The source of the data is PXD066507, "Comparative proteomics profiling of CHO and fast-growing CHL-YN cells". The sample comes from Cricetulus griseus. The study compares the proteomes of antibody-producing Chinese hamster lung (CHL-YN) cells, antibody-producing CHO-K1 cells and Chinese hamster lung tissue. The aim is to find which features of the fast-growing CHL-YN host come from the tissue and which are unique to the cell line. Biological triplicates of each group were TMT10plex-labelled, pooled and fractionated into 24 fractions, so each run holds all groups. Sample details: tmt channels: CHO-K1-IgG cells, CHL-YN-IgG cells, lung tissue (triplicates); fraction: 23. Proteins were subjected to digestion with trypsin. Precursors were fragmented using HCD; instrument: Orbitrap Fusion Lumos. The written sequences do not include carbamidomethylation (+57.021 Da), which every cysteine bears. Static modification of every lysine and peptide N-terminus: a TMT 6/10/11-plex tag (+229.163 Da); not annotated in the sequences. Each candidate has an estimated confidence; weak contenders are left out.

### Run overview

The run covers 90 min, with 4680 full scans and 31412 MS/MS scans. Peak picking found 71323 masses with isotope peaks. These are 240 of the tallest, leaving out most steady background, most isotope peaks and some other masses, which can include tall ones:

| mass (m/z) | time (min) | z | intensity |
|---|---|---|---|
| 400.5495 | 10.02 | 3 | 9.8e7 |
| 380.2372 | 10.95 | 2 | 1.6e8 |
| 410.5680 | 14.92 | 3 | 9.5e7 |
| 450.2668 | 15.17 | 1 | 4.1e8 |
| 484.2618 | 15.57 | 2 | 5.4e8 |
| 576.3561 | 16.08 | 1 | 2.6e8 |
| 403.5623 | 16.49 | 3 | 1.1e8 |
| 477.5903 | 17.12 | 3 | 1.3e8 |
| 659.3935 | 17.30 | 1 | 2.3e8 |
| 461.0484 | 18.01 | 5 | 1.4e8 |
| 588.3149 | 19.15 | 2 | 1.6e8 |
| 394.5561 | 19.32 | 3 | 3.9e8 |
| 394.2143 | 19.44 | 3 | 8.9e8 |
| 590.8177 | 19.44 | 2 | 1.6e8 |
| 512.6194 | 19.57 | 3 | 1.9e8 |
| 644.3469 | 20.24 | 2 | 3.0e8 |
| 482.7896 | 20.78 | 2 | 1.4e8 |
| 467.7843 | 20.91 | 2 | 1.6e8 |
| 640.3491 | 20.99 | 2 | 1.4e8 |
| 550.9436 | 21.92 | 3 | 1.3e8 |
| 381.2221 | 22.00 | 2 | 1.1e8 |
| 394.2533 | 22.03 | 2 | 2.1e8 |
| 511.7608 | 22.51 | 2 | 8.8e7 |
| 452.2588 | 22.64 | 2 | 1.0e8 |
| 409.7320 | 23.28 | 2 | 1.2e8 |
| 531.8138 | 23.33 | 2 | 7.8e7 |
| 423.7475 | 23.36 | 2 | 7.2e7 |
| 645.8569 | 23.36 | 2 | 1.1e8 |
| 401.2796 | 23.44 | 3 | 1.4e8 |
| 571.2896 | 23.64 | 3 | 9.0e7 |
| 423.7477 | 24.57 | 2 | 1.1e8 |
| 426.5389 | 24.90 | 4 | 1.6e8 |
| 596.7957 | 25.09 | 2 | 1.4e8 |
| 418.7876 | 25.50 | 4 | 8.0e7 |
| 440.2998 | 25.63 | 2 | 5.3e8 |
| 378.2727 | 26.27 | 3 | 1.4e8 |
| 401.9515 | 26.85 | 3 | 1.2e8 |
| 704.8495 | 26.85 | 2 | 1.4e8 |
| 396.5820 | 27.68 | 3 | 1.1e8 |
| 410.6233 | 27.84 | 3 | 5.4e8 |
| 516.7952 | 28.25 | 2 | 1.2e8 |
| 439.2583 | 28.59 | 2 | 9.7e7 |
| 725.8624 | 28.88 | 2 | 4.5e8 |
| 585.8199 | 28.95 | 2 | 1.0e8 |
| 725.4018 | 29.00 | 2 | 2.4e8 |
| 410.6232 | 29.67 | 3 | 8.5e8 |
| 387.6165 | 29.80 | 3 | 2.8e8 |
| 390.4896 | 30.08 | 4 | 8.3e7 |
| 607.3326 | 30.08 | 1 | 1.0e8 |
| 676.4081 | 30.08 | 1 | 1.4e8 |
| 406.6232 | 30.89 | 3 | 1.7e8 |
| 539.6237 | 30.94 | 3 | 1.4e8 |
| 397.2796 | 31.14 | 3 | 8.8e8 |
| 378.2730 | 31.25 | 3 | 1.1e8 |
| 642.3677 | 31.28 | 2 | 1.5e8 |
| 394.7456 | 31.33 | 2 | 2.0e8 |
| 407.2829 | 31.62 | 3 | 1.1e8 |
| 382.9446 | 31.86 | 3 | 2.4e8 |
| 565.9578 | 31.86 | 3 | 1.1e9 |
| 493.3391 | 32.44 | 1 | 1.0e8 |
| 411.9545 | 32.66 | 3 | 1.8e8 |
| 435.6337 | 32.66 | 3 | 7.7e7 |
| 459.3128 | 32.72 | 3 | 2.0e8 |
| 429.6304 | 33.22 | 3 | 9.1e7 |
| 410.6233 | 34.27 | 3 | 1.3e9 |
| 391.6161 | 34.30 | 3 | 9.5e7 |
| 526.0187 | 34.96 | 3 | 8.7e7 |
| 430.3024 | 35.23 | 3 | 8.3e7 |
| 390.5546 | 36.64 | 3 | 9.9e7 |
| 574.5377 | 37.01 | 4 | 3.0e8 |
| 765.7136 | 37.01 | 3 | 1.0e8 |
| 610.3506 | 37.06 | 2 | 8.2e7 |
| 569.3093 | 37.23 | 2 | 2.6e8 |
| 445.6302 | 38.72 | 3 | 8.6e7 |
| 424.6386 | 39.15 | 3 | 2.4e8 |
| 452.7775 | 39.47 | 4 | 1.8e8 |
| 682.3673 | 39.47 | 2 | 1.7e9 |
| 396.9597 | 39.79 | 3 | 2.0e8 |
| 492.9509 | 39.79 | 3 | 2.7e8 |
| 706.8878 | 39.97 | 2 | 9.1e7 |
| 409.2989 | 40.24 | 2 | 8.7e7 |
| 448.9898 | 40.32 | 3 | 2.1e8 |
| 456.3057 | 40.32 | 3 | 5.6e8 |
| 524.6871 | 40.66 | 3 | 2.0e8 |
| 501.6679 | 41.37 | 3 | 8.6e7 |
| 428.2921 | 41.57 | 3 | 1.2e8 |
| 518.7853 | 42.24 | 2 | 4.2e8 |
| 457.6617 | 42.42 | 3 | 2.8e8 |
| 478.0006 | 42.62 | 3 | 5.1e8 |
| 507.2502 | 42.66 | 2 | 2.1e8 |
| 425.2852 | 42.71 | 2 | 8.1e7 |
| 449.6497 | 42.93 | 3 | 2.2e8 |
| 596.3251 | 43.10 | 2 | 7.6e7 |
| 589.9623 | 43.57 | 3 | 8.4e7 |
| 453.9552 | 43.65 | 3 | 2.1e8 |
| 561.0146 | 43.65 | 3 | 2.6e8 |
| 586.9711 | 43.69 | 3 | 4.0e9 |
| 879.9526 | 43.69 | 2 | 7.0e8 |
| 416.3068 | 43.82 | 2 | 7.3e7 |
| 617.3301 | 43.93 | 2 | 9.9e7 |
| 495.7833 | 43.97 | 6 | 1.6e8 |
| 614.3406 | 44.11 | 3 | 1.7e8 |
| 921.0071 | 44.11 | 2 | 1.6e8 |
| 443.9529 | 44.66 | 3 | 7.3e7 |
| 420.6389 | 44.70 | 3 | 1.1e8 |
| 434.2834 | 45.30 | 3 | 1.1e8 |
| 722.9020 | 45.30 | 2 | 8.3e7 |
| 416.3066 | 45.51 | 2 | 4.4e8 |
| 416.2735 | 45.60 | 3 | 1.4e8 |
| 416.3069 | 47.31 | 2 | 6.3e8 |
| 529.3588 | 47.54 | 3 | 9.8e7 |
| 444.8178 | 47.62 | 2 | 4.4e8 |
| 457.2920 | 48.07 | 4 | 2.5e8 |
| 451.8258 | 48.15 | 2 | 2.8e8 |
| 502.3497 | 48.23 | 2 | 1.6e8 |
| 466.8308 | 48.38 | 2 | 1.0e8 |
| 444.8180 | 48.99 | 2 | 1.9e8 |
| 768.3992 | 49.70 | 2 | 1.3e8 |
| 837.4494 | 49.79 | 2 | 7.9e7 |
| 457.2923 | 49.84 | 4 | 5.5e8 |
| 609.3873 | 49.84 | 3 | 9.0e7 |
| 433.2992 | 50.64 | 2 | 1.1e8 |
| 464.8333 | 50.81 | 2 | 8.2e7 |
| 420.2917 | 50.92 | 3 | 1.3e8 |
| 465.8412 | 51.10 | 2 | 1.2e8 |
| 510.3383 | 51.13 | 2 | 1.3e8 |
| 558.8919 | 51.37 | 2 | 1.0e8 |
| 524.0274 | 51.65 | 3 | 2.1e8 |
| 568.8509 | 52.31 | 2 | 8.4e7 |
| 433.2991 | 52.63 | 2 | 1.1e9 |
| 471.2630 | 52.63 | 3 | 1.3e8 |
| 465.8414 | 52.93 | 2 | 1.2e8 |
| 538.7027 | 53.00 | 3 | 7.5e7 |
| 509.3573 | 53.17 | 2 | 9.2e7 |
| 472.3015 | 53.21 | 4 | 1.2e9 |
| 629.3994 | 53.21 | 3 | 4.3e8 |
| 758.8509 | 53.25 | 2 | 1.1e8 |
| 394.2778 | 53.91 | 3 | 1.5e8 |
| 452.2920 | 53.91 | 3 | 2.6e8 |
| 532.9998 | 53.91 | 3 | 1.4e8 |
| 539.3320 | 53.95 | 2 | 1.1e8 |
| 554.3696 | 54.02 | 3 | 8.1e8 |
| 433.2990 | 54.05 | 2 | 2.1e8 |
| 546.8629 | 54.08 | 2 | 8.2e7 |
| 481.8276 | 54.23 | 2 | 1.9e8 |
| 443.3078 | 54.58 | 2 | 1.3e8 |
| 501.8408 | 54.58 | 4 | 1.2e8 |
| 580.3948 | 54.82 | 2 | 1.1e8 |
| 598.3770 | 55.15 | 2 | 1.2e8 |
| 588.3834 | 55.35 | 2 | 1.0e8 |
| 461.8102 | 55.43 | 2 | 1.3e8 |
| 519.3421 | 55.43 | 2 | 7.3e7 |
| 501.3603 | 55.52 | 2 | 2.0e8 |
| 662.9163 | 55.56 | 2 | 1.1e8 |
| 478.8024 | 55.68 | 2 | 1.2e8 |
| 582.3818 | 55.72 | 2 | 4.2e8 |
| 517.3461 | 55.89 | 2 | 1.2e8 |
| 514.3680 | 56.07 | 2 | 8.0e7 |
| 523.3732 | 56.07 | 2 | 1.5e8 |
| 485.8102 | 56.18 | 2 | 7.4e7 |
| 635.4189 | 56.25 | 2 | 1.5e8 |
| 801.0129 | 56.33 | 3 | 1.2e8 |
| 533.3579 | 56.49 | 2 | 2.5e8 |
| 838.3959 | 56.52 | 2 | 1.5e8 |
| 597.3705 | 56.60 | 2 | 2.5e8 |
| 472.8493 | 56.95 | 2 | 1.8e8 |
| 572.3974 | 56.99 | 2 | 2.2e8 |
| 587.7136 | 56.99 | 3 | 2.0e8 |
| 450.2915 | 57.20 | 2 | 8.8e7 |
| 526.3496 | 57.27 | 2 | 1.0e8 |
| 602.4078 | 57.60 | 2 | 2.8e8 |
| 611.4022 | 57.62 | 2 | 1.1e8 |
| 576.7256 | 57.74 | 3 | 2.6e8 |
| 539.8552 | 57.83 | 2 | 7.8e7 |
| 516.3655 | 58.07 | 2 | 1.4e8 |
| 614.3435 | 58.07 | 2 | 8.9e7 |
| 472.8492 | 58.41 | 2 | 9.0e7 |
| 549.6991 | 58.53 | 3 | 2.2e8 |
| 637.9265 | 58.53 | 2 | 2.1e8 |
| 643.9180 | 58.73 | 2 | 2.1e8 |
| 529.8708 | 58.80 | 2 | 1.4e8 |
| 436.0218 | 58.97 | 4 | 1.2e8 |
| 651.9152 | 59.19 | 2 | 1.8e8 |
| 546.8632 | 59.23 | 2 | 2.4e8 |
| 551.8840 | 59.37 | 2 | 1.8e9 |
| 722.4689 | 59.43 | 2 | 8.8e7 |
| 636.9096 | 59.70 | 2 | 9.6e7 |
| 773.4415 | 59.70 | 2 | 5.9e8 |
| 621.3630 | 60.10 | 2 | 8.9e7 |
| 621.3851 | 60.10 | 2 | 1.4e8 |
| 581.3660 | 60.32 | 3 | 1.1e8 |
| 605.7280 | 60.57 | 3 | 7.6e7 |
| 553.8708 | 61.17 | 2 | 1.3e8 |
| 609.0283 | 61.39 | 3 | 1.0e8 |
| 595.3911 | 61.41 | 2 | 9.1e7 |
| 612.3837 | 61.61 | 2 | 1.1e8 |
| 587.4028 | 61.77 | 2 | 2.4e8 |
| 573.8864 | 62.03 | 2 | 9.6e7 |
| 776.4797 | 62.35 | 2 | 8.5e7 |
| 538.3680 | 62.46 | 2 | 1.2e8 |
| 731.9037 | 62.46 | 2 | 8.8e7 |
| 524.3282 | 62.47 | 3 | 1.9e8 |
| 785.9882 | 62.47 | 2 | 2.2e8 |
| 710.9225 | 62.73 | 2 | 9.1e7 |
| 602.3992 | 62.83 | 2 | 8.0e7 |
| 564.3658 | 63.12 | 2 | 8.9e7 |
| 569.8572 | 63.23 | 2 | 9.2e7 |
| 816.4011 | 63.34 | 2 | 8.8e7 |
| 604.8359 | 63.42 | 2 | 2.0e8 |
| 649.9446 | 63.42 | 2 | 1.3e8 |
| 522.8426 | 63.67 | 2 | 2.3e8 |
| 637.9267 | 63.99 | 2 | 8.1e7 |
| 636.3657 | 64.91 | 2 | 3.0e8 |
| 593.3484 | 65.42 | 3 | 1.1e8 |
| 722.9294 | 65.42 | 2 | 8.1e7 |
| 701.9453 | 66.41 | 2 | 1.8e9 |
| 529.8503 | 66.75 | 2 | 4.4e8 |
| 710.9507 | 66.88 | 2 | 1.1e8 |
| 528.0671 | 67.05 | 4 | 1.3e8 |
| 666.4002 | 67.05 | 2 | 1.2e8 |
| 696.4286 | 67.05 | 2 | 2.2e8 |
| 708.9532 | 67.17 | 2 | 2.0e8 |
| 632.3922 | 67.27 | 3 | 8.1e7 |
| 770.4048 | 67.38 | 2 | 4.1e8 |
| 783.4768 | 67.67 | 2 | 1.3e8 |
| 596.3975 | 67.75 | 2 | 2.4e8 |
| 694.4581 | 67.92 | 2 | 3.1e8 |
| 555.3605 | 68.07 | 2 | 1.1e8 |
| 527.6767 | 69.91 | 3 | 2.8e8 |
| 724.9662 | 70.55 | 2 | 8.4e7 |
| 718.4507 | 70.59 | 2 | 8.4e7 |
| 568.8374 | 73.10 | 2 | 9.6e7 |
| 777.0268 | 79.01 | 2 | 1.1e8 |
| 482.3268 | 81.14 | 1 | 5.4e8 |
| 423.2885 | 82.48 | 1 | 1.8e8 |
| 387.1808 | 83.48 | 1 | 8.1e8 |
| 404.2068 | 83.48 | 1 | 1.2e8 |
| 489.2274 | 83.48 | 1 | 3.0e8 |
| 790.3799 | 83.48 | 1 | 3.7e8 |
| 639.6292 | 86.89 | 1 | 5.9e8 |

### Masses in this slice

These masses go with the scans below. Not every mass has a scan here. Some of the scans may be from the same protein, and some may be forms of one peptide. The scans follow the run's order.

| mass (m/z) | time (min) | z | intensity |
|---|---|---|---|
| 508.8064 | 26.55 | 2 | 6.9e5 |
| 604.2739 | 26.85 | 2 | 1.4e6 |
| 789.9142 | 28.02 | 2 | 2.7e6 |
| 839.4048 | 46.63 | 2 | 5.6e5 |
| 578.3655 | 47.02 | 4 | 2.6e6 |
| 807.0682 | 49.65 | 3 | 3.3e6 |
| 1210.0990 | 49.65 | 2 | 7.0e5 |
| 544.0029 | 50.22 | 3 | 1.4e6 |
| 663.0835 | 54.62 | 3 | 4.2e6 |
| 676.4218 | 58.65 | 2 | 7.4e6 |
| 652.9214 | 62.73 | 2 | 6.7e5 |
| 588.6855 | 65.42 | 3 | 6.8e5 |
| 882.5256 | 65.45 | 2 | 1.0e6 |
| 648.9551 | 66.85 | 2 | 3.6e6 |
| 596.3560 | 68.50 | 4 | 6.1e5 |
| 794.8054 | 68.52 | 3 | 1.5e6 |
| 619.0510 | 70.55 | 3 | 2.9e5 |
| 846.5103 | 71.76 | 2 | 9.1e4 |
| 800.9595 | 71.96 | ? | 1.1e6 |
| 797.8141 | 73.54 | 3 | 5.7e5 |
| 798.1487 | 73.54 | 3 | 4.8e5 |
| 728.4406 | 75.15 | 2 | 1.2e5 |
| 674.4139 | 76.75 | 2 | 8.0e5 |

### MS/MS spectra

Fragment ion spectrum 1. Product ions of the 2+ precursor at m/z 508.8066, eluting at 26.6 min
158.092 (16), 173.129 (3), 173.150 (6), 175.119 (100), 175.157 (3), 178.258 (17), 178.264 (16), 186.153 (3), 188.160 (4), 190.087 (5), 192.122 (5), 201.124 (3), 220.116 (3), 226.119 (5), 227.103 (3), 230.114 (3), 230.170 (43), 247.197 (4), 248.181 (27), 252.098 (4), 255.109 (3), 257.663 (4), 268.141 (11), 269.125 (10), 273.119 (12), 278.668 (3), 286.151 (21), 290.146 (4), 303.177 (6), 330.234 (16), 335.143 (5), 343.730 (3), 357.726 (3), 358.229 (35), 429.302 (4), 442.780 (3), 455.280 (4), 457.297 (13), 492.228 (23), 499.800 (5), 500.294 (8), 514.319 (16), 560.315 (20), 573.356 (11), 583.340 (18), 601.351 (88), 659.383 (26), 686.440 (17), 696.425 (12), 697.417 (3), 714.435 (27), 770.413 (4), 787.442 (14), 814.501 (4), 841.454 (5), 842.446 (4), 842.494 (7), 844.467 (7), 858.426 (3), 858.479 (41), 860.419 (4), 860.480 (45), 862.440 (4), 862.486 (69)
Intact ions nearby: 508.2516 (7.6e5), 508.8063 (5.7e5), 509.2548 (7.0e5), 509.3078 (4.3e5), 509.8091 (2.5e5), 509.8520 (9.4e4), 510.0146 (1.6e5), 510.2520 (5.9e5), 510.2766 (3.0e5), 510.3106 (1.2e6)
ID: QVGSIQR, probability 0.99
Source protein: NHS-like protein 1 isoform X4 (Nhsl1, A0A9J7K3M8)
Peak annotations: 158.092 (y1-NH3+); 173.129 (internal SI-CO); 175.119 (y1+); 201.124 (internal SI); 230.170 (cleaved tag); 286.151 (y2-NH3+); 303.177 (y2+); 330.234 (a1+); 358.229 (b1+); 429.302 (a2+); 457.297 (b2+); 499.800 (precursor-H2O++); 500.294 (precursor-NH3++); 514.319 (b3+); 560.315 (y5+); 573.356 (a4+); 583.340 (b4-H2O+); 601.351 (b4+); 659.383 (y6+); 686.440 (a5+); 696.425 (b5-H2O+); 714.435 (b5+); 814.501 (a6+); 842.494 (b6+)

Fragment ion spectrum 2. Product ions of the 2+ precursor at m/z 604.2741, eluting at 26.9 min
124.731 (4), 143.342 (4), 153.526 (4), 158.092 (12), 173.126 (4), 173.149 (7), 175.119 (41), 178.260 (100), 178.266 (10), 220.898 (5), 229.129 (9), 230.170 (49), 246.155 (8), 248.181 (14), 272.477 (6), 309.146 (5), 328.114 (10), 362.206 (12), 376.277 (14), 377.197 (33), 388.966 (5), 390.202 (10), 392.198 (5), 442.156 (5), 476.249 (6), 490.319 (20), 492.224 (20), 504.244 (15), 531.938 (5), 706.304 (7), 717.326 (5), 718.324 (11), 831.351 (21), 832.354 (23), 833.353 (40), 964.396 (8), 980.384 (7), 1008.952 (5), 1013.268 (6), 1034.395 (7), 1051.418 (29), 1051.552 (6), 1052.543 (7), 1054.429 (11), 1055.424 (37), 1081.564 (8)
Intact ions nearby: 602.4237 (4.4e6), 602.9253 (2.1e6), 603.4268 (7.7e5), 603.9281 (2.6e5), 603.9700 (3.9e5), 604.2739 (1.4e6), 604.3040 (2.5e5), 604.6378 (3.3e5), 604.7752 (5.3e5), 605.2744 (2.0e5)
ID: CNPDDMAR, probability 0.99
Source protein: DNA ligase (Lig3, G3GTU1)
Peak annotations: 158.092 (y1-NH3+); 175.119 (y1+); 229.129 (y2-NH3+); 230.170 (cleaved tag); 246.155 (y2+); 328.114 (internal PDD); 362.206 (a1+); 377.197 (y3+); 390.202 (b1+); 442.156 (internal NPDD); 476.249 (a2+); 492.224 (y4+); 504.244 (b2+); 831.351 (b5+); 832.354 (b5+ M+1)

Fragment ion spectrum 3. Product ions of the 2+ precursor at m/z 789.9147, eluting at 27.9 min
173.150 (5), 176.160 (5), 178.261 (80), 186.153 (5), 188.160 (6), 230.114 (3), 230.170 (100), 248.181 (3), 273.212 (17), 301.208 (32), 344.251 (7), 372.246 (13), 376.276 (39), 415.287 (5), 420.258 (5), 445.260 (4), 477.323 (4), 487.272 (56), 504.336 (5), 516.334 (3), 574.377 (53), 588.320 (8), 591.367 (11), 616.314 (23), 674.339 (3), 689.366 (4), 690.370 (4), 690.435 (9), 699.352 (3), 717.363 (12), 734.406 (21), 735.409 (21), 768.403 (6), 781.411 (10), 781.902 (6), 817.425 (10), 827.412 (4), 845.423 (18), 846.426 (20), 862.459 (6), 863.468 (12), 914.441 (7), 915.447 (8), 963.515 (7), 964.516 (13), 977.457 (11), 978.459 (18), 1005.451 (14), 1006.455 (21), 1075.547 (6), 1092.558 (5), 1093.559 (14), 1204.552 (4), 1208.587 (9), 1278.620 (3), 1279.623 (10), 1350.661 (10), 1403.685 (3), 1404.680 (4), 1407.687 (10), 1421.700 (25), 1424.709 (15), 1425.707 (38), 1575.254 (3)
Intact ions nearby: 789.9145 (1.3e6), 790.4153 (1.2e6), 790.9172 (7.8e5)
ID: AADETQCPTK, probability 0.99
Source protein: DNA ligase (Lig3, G3GTU1)
Peak annotations: 230.170 (cleaved tag); 273.212 (a1+); 301.208 (b1+); 344.251 (a2+); 372.246 (b2+); 376.276 (y1+); 477.323 (y2+); 487.272 (b3+); 574.377 (y3+); 588.320 (a4+); 616.314 (b4+); 689.366 (a5+); 699.352 (b5-H2O+); 717.363 (b5+); 734.406 (y4+); 817.425 (a6+); 827.412 (b6-H2O+); 845.423 (b6+); 846.426 (b6+ M+1); 862.459 (y5+); 963.515 (y6+); 977.457 (a7+); 1005.451 (b7+); 1092.558 (y7+); 1278.620 (y9+)

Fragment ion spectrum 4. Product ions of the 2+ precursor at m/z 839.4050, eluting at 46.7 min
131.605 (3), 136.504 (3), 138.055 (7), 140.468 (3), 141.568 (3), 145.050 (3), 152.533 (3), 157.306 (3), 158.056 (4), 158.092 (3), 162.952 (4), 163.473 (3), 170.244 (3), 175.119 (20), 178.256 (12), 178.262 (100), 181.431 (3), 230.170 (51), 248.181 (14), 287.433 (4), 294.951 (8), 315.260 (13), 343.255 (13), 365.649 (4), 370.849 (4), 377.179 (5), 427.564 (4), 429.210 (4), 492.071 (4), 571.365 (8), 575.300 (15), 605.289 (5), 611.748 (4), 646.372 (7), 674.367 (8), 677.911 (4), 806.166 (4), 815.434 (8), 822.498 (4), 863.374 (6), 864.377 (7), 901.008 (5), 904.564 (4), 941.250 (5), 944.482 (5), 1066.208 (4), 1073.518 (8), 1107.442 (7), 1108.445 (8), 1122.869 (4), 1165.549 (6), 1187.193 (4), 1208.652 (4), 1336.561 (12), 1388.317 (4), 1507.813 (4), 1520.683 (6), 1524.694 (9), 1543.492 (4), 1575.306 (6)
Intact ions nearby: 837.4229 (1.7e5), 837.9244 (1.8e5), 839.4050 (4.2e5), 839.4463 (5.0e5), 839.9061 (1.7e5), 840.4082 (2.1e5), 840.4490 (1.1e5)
ID: IIDEDEEVESDR, probability 0.99
Source protein: Coiled-coil domain-containing protein 117 isoform X2 (Ccdc117, A0A9J7J7I7)
Peak annotations: 158.092 (y1-NH3+); 175.119 (y1+); 230.170 (cleaved tag); 315.260 (a1+); 343.255 (b1+); 377.179 (y3+); 571.365 (b3+); 605.289 (y5+); 815.434 (b5+); 863.374 (y7+); 944.482 (b6+); 1073.518 (b7+); 1107.442 (y9+); 1108.445 (y9+ M+1)

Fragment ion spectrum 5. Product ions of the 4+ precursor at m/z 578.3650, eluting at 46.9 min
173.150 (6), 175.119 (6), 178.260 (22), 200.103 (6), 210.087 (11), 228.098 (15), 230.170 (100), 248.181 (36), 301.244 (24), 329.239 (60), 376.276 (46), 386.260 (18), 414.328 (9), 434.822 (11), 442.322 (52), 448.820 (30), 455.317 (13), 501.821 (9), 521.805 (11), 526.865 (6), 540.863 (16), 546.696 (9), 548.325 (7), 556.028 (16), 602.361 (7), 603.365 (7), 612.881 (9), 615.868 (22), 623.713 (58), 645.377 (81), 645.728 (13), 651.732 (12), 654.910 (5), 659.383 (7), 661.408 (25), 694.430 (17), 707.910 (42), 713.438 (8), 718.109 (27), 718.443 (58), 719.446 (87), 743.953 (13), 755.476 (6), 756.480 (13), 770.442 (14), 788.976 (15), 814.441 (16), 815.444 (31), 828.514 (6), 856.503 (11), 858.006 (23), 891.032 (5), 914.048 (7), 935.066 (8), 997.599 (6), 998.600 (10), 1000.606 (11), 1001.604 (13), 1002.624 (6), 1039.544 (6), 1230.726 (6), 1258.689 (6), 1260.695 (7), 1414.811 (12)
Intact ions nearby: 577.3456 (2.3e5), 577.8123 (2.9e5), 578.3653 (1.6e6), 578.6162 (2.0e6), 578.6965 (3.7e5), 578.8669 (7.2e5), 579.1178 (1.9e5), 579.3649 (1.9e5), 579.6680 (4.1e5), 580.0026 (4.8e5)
ID: VIPKPSPMKPGDK, probability 0.99
Source protein: DNA ligase (Lig3, G3GTU1)
Peak annotations: 230.170 (cleaved tag); 301.244 (a1+); 329.239 (b1+); 376.276 (y1+); 414.328 (a2+); 442.322 (b2+); 448.820 (b4++); 455.317 (internal PK); 501.821 (y5++); 540.863 (b6++); 548.325 (y3+); 556.028 (b9+++); 615.868 (y7++); 623.713 (y11+++); 645.377 (y4+); 645.728 (b12+++); 654.910 (b8++); 659.383 (y8++); 661.408 (y12+++); 707.910 (y9++); 770.442 (internal PSPMK); 935.066 (y11++); 1230.726 (y7+); 1414.811 (y9+)

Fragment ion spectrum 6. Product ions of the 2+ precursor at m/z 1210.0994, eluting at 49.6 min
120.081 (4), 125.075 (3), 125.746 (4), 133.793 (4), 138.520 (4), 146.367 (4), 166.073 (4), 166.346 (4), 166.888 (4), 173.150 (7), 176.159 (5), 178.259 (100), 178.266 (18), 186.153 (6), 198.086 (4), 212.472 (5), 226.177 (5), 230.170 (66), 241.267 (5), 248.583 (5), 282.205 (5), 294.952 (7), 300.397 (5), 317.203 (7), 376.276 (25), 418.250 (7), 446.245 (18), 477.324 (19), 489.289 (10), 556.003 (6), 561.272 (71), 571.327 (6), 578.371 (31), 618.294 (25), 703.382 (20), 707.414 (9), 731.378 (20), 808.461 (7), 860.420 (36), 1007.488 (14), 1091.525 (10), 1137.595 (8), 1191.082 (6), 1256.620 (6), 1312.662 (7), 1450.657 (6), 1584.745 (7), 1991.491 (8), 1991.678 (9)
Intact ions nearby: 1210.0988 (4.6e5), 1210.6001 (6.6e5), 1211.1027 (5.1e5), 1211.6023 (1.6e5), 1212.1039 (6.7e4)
ID: SEN(deam)GLEFTSSGSANTETTK, probability 0.99
Source protein: Non-selective voltage-gated ion channel VDAC1 (Vdac1, A0A9J7JQ06)
Peak annotations: 120.081 (immonium F); 230.170 (cleaved tag); 317.203 (b1+); 376.276 (y1+); 418.250 (a2+); 446.245 (b2+); 477.324 (y2+); 561.272 (b3+); 578.371 (y3+); 618.294 (b4+); 703.382 (a5+); 707.414 (y4+); 731.378 (b5+); 808.461 (y5+); 860.420 (b6+); 1007.488 (b7+); 1137.595 (y9+)

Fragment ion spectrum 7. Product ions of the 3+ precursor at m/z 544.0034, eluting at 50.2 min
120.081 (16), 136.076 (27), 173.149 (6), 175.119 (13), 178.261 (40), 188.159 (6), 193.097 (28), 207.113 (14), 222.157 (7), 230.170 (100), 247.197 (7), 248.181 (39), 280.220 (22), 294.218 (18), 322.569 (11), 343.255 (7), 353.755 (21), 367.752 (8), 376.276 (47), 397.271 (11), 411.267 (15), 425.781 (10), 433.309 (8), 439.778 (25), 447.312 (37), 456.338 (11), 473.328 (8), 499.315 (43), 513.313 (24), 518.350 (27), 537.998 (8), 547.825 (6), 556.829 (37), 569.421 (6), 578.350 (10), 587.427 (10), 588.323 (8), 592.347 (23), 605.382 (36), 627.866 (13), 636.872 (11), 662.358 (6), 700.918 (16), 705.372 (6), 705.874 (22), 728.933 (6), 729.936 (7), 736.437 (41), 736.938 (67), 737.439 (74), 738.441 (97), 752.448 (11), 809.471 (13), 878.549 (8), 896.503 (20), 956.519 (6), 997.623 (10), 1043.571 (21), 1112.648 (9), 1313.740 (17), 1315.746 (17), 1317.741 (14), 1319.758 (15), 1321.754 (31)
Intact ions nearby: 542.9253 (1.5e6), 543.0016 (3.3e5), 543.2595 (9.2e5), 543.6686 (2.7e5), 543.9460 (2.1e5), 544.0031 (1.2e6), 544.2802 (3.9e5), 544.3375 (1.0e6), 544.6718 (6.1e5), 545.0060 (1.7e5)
ID: KFSGFSAAK, probability 0.99
Source protein: DNA ligase (Lig3, G3GTU1)
Peak annotations: 120.081 (immonium F); 230.170 (cleaved tag); 294.218 (b1++); 367.752 (b2++); 376.276 (y1+); 411.267 (b3++); 439.778 (b4++); 447.312 (y2+); 513.313 (b5++); 518.350 (y3+); 537.998 (precursor-H2O+++); 547.825 (b6-H2O++); 556.829 (b6++); 587.427 (b1+); 592.347 (b7++); 605.382 (y4+); 627.866 (b8++); 752.448 (y5+); 809.471 (y6+); 878.549 (b4+); 896.503 (y7+); 1043.571 (y8+); 1112.648 (b6+)

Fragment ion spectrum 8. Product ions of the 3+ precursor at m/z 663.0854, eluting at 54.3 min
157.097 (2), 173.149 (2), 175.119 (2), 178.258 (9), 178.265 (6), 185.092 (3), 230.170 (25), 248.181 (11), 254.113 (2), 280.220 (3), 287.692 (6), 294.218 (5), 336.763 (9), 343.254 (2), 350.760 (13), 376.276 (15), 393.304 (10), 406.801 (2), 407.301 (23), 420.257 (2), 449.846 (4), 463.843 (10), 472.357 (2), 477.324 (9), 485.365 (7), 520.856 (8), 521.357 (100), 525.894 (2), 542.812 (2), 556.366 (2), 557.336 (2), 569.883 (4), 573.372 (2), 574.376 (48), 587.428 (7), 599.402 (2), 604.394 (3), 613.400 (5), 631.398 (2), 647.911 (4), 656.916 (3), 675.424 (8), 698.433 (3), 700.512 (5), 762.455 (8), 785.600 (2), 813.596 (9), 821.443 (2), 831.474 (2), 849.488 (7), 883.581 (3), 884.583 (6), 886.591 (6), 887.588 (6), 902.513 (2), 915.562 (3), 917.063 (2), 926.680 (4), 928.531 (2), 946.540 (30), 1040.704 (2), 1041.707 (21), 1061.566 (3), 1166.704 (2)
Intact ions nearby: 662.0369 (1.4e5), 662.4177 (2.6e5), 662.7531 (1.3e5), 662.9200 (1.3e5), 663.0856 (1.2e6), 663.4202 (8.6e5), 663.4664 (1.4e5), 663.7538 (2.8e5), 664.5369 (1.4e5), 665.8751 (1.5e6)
ID: KLLLDPSSTPTK, probability 0.99
Source protein: Ragulator complex protein LAMTOR1 (H671_3g8566, A0A061IFA5)
Peak annotations: 157.097 (internal PS-CO); 185.092 (internal PS); 230.170 (cleaved tag); 287.692 (y3++); 294.218 (b1++); 350.760 (b2++); 376.276 (y1+); 407.301 (b3++); 463.843 (b4++); 477.324 (y2+); 521.357 (b5++); 556.366 (y3-H2O+); 569.883 (b6++); 574.376 (y3+); 587.428 (b1+); 604.394 (b7-H2O++); 613.400 (b7++); 647.911 (b8-H2O++); 656.916 (b8++); 675.424 (y4+); 698.433 (b9-H2O++); 700.512 (b2+); 762.455 (y5+); 785.600 (a3+); 813.596 (b3+); 831.474 (y6-H2O+); 849.488 (y6+); 926.680 (b4+); 928.531 (y7-H2O+); 946.540 (y7+); 1041.707 (b5+); 1061.566 (y8+)

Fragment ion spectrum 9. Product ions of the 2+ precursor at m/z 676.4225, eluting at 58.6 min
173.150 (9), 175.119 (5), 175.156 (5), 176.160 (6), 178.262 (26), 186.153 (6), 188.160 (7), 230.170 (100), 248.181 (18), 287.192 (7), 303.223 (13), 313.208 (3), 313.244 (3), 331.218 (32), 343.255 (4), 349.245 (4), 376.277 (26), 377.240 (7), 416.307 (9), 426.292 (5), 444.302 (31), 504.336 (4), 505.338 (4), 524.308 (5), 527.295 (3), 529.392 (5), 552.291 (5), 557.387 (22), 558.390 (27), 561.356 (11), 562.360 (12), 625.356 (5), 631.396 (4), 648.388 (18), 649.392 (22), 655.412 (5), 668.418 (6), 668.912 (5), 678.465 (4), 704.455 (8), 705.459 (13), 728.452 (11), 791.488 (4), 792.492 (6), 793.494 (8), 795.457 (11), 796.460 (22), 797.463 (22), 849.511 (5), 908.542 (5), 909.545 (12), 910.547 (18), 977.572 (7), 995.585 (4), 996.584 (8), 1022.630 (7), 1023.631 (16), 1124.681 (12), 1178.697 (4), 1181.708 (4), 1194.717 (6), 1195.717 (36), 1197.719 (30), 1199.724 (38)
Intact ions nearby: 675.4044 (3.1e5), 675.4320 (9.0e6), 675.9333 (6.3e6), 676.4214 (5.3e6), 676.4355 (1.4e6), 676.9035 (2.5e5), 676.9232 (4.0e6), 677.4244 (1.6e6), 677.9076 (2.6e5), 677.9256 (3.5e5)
ID: TLLFSGQK, probability 0.99
Source protein: Prolow-density lipoprotein receptor-related protein 1 (Lrp1, A0A8C2LX46)
Peak annotations: 230.170 (cleaved tag); 303.223 (a1+); 331.218 (b1+); 376.277 (y1+); 416.307 (a2+); 426.292 (b2-H2O+); 444.302 (b2+); 504.336 (y2+); 529.392 (a3+); 557.387 (b3+); 561.356 (y3+); 648.388 (y4+); 704.455 (b4+); 791.488 (b5+); 795.457 (y5+); 908.542 (y6+)

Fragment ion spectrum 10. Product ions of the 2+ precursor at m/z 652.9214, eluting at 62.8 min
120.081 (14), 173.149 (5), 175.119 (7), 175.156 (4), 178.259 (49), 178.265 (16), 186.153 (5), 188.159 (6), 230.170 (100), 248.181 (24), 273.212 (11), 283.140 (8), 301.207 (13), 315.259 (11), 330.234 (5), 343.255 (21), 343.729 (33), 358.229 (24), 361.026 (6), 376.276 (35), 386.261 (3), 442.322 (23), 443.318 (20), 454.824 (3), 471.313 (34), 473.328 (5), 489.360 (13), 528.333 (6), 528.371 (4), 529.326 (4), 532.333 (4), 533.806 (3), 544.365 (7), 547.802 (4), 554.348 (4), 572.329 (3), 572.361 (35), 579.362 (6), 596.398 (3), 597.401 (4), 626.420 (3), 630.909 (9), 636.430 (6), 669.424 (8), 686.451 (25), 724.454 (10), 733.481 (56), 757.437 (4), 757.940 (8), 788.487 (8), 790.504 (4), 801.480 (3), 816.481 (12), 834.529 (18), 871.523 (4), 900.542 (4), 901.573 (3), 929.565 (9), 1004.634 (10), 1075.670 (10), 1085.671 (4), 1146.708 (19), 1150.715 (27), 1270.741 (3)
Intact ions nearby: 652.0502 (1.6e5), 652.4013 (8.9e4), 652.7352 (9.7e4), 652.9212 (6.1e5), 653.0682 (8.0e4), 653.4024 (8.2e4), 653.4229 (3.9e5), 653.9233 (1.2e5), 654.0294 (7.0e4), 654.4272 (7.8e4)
ID: AGITPFLK, probability 0.99
Source protein: E3 ubiquitin-protein ligase (Ubr2, A0A9J7EYS2)
Peak annotations: 120.081 (immonium F); 230.170 (cleaved tag); 273.212 (a1+); 301.207 (b1+); 330.234 (a2+); 358.229 (b2+); 376.276 (y1+); 443.318 (a3+); 471.313 (b3+); 489.360 (y2+); 544.365 (a4+); 554.348 (b4-H2O+); 572.361 (b4+); 636.430 (y3+); 733.481 (y4+); 788.487 (a6+); 816.481 (b6+); 834.529 (y5+); 901.573 (a7+); 929.565 (b7+); 1004.634 (y7+)

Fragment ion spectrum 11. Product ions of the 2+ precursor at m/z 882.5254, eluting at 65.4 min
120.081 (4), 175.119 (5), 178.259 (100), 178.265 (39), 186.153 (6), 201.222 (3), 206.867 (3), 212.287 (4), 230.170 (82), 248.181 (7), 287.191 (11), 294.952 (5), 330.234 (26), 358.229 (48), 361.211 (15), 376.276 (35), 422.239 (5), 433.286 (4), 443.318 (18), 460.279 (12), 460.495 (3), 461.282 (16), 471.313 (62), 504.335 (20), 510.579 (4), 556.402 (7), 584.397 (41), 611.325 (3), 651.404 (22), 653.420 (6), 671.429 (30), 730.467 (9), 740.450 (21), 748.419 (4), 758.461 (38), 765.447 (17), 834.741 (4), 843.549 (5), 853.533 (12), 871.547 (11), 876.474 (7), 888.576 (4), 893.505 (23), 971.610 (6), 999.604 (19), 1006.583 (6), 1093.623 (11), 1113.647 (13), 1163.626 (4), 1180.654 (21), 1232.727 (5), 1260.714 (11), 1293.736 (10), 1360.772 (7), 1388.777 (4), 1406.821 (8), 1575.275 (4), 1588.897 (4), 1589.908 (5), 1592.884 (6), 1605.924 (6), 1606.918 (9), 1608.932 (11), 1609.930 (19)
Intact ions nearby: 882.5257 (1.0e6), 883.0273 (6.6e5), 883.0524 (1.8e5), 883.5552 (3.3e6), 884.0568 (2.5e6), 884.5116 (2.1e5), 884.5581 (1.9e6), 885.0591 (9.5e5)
ID: GALLSSIQNFQK, probability 0.99
Source protein: PX domain-containing protein kinase-like protein (H671_1g3075, A0A061IMA2)
Peak annotations: 120.081 (immonium F); 230.170 (cleaved tag); 287.191 (b1+); 330.234 (a2+); 358.229 (b2+); 376.276 (y1+); 443.318 (a3+); 471.313 (b3+); 504.335 (y2+); 556.402 (a4+); 584.397 (b4+); 651.404 (y3+); 653.420 (b5-H2O+); 671.429 (b5+); 730.467 (a6+); 740.450 (b6-H2O+); 748.419 (y4-NH3+); 758.461 (b6+); 765.447 (y4+); 843.549 (a7+); 853.533 (b7-H2O+); 871.547 (b7+); 876.474 (y5-NH3+); 893.505 (y5+); 971.610 (a8+); 999.604 (b8+); 1006.583 (y6+); 1093.623 (y7+); 1113.647 (b9+); 1163.626 (y8-NH3+); 1180.654 (y8+); 1232.727 (a10+); 1260.714 (b10+); 1293.736 (y9+); 1360.772 (a11+); 1388.777 (b11+); 1406.821 (y10+)

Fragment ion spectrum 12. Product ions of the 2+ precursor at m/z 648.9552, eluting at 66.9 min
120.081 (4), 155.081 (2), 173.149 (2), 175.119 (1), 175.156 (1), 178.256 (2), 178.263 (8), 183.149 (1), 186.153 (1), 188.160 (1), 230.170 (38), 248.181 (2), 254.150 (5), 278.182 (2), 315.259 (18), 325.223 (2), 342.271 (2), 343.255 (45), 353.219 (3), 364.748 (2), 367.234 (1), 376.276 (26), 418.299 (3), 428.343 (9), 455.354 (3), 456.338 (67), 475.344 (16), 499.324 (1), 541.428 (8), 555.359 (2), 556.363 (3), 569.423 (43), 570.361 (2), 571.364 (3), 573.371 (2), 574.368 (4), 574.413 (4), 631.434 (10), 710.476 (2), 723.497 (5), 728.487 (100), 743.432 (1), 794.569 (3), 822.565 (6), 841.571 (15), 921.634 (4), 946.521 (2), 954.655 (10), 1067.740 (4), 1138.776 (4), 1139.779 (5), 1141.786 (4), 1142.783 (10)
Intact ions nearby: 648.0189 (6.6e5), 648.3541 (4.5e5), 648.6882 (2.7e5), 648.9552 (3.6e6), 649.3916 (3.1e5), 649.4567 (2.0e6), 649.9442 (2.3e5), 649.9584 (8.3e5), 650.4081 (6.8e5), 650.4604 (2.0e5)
ID: LLLPGVVK, probability 0.99
Source protein: DNA ligase (Lig3, G3GTU1)
Peak annotations: 155.081 (internal PG); 230.170 (cleaved tag); 254.150 (internal PGV); 315.259 (a1+); 343.255 (b1+); 353.219 (internal PGVV); 364.748 (y5++); 367.234 (internal LPGV); 376.276 (y1+); 428.343 (a2+); 456.338 (b2+); 475.344 (y2+); 541.428 (a3+); 569.423 (b3+); 574.413 (y3+); 631.434 (y4+); 723.497 (b5+); 728.487 (y5+); 794.569 (a6+); 822.565 (b6+); 841.571 (y6+); 921.634 (b7+); 954.655 (y7+)

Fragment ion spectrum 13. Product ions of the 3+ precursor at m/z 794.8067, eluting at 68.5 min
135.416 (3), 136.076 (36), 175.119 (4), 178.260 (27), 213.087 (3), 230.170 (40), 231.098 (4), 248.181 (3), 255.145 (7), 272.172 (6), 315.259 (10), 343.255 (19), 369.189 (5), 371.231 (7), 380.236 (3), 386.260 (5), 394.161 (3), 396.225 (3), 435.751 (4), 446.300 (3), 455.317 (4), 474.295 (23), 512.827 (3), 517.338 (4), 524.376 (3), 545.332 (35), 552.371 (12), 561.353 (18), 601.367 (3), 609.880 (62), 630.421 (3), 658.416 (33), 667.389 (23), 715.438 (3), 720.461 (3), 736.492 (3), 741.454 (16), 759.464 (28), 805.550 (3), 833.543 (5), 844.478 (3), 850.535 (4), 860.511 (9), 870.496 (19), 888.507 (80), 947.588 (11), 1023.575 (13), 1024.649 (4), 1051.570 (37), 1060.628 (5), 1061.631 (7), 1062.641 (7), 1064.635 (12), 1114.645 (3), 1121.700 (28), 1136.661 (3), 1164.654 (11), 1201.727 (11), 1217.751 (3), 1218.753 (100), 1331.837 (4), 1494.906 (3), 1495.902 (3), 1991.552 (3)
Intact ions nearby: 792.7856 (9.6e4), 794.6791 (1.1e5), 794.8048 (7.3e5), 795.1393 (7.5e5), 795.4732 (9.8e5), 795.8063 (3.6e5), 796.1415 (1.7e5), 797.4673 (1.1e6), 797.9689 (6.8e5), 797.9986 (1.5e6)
ID: LMALTEYIPPKPAINPR, probability 0.99
Source protein: Large ribosomal subunit protein uL10m (H671_7g18574, A0A061HWA5)
Peak annotations: 136.076 (immonium Y); 175.119 (y1+); 213.087 (internal TE-H2O); 230.170 (cleaved tag); 231.098 (internal TE); 255.145 (y2-NH3+); 272.172 (y2+); 315.259 (a1+); 343.255 (b1+); 369.189 (y3-NH3+); 394.161 (internal TEY); 396.225 (internal PAIN); 446.300 (a2+); 455.317 (internal PK); 474.295 (b2+); 512.827 (y7++); 517.338 (a3+); 545.332 (b3+); 552.371 (internal PPK); 561.353 (y8++); 601.367 (y9-NH3++); 609.880 (y9++); 630.421 (a4+); 658.416 (b4+); 667.389 (y6+); 720.461 (internal PPKPA); 736.492 (internal PKPAI); 741.454 (b5-H2O+); 759.464 (b5+); 833.543 (internal PPKPAI); 850.535 (internal PKPAIN); 860.511 (a6+); 870.496 (b6-H2O+); 888.507 (b6+); 1023.575 (a7+); 1024.649 (y7+); 1051.570 (b7+); 1121.700 (y8+); 1136.661 (a8+); 1164.654 (b8+); 1201.727 (y9-NH3+); 1218.753 (y9+); 1331.837 (y10+); 1494.906 (y11+); 1495.902 (y11+ M+1)

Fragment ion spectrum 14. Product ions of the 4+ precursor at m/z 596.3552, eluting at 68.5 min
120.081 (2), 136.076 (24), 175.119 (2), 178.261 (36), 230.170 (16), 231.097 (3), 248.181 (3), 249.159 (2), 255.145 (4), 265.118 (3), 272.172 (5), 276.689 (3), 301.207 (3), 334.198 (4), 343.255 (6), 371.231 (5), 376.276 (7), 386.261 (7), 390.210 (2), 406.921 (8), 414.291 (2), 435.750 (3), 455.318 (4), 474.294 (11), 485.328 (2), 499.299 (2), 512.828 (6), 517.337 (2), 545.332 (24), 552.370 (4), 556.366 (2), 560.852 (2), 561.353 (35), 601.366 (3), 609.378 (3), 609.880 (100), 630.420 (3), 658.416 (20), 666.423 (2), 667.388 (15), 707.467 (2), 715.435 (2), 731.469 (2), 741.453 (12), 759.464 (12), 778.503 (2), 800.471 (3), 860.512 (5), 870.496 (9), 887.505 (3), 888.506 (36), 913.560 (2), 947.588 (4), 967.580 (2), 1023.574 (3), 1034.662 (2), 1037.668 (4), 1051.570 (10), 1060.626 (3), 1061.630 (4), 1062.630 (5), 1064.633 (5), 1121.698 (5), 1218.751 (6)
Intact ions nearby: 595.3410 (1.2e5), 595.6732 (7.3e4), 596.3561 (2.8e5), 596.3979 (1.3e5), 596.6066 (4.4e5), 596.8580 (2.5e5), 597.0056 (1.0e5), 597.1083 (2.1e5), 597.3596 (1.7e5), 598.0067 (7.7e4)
Same neutral mass as scan 13, at another charge and at about the same time. Shared peaks include scan 13's y1+, y2+, y6+, y7++, y8+, y8++, y9+ and y9++.
ID: LMALTEYIPPKPAINPR, probability 0.99
Source protein: Large ribosomal subunit protein uL10m (H671_7g18574, A0A061HWA5)
Peak annotations: 136.076 (immonium Y); 175.119 (y1+); 230.170 (cleaved tag); 231.097 (internal TE); 255.145 (y2-NH3+); 272.172 (y2+); 334.198 (y6++); 343.255 (b1+); 406.921 (y9+++); 455.318 (internal PK); 474.294 (b2+); 499.299 (y4+); 512.828 (y7++); 517.337 (a3+); 545.332 (b3+); 552.370 (internal PPK); 561.353 (y8++); 601.366 (y9-NH3++); 609.880 (y9++); 630.420 (a4+); 658.416 (b4+); 666.423 (y10++); 667.388 (y6+); 731.469 (a5+); 741.453 (b5-H2O+); 759.464 (b5+); 860.512 (a6+); 870.496 (b6-H2O+); 888.506 (b6+); 1023.574 (a7+); 1051.570 (b7+); 1121.698 (y8+); 1218.751 (y9+)

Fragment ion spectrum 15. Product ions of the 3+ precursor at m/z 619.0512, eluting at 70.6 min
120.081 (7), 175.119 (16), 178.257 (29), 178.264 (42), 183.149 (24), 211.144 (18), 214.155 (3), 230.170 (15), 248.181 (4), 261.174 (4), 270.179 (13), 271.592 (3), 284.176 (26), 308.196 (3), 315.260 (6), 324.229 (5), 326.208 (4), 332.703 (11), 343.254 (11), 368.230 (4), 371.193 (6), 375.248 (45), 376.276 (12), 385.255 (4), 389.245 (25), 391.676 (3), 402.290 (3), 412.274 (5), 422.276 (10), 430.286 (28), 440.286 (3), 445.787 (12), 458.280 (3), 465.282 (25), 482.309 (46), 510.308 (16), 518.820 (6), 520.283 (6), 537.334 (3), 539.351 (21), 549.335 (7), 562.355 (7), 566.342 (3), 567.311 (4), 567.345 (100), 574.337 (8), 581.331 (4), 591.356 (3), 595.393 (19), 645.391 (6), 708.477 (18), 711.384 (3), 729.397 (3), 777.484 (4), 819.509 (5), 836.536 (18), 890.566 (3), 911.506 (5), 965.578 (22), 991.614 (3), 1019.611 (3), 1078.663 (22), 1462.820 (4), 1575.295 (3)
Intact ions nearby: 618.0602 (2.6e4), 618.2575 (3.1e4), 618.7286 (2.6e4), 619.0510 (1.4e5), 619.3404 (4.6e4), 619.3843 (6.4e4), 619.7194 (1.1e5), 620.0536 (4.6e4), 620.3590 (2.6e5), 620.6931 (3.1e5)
ID: LSHPLLEQLLPPLR, probability 0.99
Source protein: Condensin-2 complex subunit G2 isoform 1 (H671_5g14907, A0A061I068)
Peak annotations: 175.119 (y1+); 183.149 (internal PL-CO); 211.144 (internal PL); 230.170 (cleaved tag); 284.176 (b3++); 308.196 (internal LPP); 315.260 (a1+); 324.229 (internal PLL); 332.703 (b4++); 343.254 (b1+); 368.230 (y3-NH3+); 371.193 (internal LEQ); 385.255 (y3+); 389.245 (b5++); 402.290 (a2+); 412.274 (b2-H2O+); 430.286 (b2+); 445.787 (b6++); 465.282 (y4-NH3+); 482.309 (y4+); 510.308 (b7++); 539.351 (a3+); 549.335 (b3-H2O+); 567.345 (b3+); 574.337 (b8++); 581.331 (internal PLLEQ); 595.393 (y5+); 708.477 (y6+); 777.484 (b5+); 819.509 (y7-NH3+); 836.536 (y7+); 890.566 (b6+); 965.578 (y8+); 991.614 (a7+); 1019.611 (b7+); 1078.663 (y9+)

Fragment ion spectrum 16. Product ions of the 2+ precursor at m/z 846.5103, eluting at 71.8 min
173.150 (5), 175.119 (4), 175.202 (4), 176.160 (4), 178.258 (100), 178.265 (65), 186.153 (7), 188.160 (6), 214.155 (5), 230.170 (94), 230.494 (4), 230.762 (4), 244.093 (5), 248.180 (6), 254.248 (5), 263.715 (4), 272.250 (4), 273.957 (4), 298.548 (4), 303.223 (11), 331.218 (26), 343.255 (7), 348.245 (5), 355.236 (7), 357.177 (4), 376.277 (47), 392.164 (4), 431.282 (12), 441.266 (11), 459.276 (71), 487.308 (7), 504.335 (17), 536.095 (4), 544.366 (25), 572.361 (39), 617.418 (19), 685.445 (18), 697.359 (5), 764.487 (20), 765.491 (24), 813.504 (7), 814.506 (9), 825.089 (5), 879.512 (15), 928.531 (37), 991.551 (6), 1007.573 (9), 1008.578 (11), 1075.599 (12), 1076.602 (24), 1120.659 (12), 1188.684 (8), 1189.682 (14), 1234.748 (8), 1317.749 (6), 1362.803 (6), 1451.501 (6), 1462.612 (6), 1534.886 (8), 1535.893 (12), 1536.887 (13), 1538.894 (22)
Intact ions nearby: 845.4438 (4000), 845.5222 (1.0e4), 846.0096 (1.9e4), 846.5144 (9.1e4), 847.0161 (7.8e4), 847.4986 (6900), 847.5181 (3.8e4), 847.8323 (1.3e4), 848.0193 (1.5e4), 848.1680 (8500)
ID: TQIIQDFLQK, probability 0.99
Source protein: DNA ligase (Lig3, G3GTU1)
Peak annotations: 230.170 (cleaved tag); 244.093 (internal QD); 303.223 (a1+); 331.218 (b1+); 355.236 (internal QII); 357.177 (internal IQD); 376.277 (y1+); 431.282 (a2+); 441.266 (b2-H2O+); 459.276 (b2+); 487.308 (y2-NH3+); 504.335 (y2+); 544.366 (a3+); 572.361 (b3+); 617.418 (y3+); 685.445 (b4+); 764.487 (y4+); 813.504 (b5+); 879.512 (y5+); 928.531 (b6+); 1007.573 (y6+); 1008.578 (y6+ M+1); 1075.599 (b7+); 1120.659 (y7+); 1188.684 (b8+)

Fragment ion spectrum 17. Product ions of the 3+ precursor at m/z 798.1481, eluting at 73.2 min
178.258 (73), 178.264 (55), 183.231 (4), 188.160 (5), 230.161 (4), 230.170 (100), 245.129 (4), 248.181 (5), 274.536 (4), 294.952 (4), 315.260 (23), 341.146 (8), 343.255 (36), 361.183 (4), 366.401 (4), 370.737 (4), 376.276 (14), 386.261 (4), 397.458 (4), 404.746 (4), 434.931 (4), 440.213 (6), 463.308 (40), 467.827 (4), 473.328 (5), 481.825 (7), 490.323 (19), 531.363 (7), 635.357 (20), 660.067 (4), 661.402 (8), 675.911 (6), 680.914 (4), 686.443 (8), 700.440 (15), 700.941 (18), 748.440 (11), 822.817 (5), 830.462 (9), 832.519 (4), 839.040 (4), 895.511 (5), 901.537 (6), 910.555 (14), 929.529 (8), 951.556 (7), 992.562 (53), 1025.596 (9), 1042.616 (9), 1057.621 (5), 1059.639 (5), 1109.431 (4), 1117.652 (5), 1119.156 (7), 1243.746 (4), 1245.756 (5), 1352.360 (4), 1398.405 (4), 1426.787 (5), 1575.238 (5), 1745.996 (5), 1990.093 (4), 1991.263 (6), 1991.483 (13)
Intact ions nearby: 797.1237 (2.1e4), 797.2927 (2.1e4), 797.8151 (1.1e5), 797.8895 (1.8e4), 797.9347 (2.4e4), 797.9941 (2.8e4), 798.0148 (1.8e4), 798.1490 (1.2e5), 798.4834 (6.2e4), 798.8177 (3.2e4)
ID: IFPNEVLKPFLGDSK with an M+1 precursor, probability 0.99
Source protein: Large ribosomal subunit protein uL10m (H671_7g18574, A0A061HWA5)
Peak annotations: 230.170 (cleaved tag); 315.260 (a1+); 341.146 (internal PNE); 343.255 (b1+); 376.276 (y1+); 440.213 (internal PNEV); 463.308 (y2+); 490.323 (b2+); 635.357 (y4+); 700.440 (b8++); 700.941 (b8++ M+1); 748.440 (y5+); 830.462 (b5+); 895.511 (y6+); 901.537 (a6+); 910.555 (internal PNEVLK); 929.529 (b6+); 951.556 (y13++); 992.562 (y7+); 1025.596 (b7-NH3+); 1042.616 (b7+)

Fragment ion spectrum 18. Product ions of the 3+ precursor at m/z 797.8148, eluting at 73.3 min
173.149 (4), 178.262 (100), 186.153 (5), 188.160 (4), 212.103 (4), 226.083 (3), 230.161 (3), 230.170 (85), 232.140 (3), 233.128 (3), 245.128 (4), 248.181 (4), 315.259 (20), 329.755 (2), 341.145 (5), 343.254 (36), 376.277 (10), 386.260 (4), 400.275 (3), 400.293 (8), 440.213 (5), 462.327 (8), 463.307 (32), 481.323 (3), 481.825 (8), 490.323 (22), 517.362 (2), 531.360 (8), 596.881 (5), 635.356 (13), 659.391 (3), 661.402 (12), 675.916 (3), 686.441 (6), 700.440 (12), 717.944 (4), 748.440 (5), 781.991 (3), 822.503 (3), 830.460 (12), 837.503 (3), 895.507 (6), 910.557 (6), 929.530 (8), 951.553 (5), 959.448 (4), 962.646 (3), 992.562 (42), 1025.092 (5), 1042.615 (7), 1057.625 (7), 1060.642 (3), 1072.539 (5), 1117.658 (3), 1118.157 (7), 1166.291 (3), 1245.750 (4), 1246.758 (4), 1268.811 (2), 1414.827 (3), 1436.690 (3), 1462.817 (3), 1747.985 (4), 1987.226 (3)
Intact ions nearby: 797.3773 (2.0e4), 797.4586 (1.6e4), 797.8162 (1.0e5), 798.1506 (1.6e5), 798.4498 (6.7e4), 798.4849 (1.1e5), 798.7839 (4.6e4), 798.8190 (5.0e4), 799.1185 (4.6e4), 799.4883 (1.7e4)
ID: IFPNEVLKPFLGDSK, probability 0.99
Source protein: Large ribosomal subunit protein uL10m (H671_7g18574, A0A061HWA5)
Peak annotations: 212.103 (internal PN); 230.170 (cleaved tag); 245.128 (internal FP); 315.259 (a1+); 341.145 (internal PNE); 343.254 (b1+); 376.277 (y1+); 440.213 (internal PNEV); 462.327 (a2+); 463.307 (y2+); 490.323 (b2+); 635.356 (y4+); 700.440 (b8++); 748.440 (y5+); 822.503 (b10++); 830.460 (b5+); 837.503 (y11-NH3++); 895.507 (y6+); 910.557 (internal PNEVLK); 929.530 (b6+); 951.553 (y13++); 992.562 (y7+); 1025.092 (y14++); 1042.615 (b7+)

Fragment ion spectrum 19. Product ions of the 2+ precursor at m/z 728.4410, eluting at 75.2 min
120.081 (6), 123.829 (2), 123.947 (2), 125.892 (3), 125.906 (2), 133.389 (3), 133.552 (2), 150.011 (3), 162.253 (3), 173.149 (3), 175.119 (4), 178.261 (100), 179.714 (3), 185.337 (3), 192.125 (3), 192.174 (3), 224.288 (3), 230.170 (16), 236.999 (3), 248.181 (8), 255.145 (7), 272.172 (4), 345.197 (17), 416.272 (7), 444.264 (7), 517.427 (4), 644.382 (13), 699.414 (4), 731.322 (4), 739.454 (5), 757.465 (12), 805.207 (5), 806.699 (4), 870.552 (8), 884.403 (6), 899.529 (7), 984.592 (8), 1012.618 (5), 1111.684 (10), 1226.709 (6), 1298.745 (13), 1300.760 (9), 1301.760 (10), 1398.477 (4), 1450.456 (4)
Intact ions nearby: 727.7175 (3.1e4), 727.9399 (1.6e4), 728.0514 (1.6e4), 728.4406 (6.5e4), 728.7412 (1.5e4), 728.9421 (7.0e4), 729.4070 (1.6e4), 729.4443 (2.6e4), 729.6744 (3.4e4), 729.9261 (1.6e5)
ID: DVLSLLNLSPR, probability 0.99
Source protein: Tetratricopeptide repeat protein 28 (Ttc28, A0A9J7FZH9)
Peak annotations: 175.119 (y1+); 230.170 (cleaved tag); 255.145 (y2-NH3+); 272.172 (y2+); 345.197 (b1+); 416.272 (a2+); 444.264 (b2+); 644.382 (b4+); 699.414 (y6+); 739.454 (b5-H2O+); 757.465 (b5+); 870.552 (b6+); 899.529 (y8+); 984.592 (b7+); 1012.618 (y9+); 1111.684 (y10+)

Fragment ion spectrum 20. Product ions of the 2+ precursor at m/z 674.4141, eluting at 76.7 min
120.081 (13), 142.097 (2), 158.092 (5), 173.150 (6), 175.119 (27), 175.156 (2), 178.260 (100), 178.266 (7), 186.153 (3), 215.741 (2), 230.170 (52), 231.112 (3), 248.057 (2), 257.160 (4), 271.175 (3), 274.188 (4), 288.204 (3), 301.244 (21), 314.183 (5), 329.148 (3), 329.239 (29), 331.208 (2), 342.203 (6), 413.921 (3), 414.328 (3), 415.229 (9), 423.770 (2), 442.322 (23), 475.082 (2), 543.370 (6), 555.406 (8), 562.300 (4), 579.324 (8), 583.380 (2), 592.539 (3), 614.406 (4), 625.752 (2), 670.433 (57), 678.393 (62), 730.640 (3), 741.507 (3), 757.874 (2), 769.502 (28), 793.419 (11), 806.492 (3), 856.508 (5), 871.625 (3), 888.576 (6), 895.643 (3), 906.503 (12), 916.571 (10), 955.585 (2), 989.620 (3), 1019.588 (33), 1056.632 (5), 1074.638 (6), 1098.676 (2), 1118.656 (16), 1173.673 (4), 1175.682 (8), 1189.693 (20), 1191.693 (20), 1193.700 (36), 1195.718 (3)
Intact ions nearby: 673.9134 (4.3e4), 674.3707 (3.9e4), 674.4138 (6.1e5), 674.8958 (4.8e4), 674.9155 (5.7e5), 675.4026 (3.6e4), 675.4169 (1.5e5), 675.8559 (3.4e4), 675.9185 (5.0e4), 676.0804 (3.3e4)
ID: VLLDVFTGVR, probability 0.99
Source protein: DNA ligase (Lig3, G3GTU1)
Peak annotations: 120.081 (immonium F); 158.092 (y1-NH3+); 175.119 (y1+); 230.170 (cleaved tag); 257.160 (y2-NH3+); 274.188 (y2+); 301.244 (a1+); 314.183 (y3-NH3+); 329.239 (b1+); 331.208 (y3+); 342.203 (internal LLD); 414.328 (a2+); 415.229 (y4-NH3+); 442.322 (b2+); 555.406 (b3+); 562.300 (y5-NH3+); 579.324 (y5+); 670.433 (b4+); 678.393 (y6+); 741.507 (a5+); 769.502 (b5+); 793.419 (y7+); 888.576 (a6+); 906.503 (y8+); 916.571 (b6+); 1019.588 (y9+); 1056.632 (b8-H2O+); 1074.638 (b8+)

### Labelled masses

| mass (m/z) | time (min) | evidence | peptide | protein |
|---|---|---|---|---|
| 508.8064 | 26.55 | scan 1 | QVGSIQR | Nhsl1 |
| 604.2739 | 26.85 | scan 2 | CNPDDMAR | Lig3 |
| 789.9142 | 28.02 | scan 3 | AADETQCPTK | Lig3 |
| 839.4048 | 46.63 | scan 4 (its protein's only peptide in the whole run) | IIDEDEEVESDR | Ccdc117 (rests on one peptide) |
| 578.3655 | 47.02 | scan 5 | VIPKPSPMKPGDK | Lig3 |
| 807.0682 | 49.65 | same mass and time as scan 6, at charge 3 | SEN(deam)GLEFTSSGSANTETTK | Vdac1 |
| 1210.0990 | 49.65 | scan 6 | SEN(deam)GLEFTSSGSANTETTK | Vdac1 |
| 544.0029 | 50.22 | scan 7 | KFSGFSAAK | Lig3 |
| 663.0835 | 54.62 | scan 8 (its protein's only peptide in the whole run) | KLLLDPSSTPTK | Ragulator complex protein LAMTOR1 (A0A061IFA5) (rests on one peptide) |
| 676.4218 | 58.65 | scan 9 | TLLFSGQK | Lrp1 |
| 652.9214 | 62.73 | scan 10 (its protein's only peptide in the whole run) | AGITPFLK | Ubr2 (rests on one peptide) |
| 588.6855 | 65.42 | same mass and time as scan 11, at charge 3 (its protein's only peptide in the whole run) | GALLSSIQNFQK | PX domain-containing protein kinase-like protein (A0A061IMA2) (rests on one peptide) |
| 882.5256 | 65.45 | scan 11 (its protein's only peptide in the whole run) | GALLSSIQNFQK | PX domain-containing protein kinase-like protein (A0A061IMA2) (rests on one peptide) |
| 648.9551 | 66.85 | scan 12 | LLLPGVVK | Lig3 |
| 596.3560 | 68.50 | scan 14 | LMALTEYIPPKPAINPR | Large ribosomal subunit protein uL10m (A0A061HWA5) |
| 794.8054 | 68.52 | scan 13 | LMALTEYIPPKPAINPR | Large ribosomal subunit protein uL10m (A0A061HWA5) |
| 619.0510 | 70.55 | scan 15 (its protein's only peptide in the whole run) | LSHPLLEQLLPPLR | Condensin-2 complex subunit G2 isoform 1 (A0A061I068) (rests on one peptide) |
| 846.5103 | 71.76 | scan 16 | TQIIQDFLQK | Lig3 |
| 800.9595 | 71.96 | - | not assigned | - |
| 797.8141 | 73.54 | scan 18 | IFPNEVLKPFLGDSK | Large ribosomal subunit protein uL10m (A0A061HWA5) |
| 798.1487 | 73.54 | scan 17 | IFPNEVLKPFLGDSK with an M+1 precursor | Large ribosomal subunit protein uL10m (A0A061HWA5) |
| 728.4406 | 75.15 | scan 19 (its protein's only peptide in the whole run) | DVLSLLNLSPR | Ttc28 (rests on one peptide) |
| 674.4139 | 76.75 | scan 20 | VLLDVFTGVR | Lig3 |

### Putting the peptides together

- Scans 2, 3, 5, 7, 12, 16 and 20: 7 peptides of DNA ligase (Lig3, G3GTU1). These scans cover residues 226-234, 285-294, 311-318, 338-345, 900-912 and 928-947 of its 1014 residues.
- Scans 13, 14, 17 and 18: 2 peptides of Large ribosomal subunit protein uL10m (H671_7g18574, A0A061HWA5). These scans cover residues 308-324 and 386-400 of its 523 residues.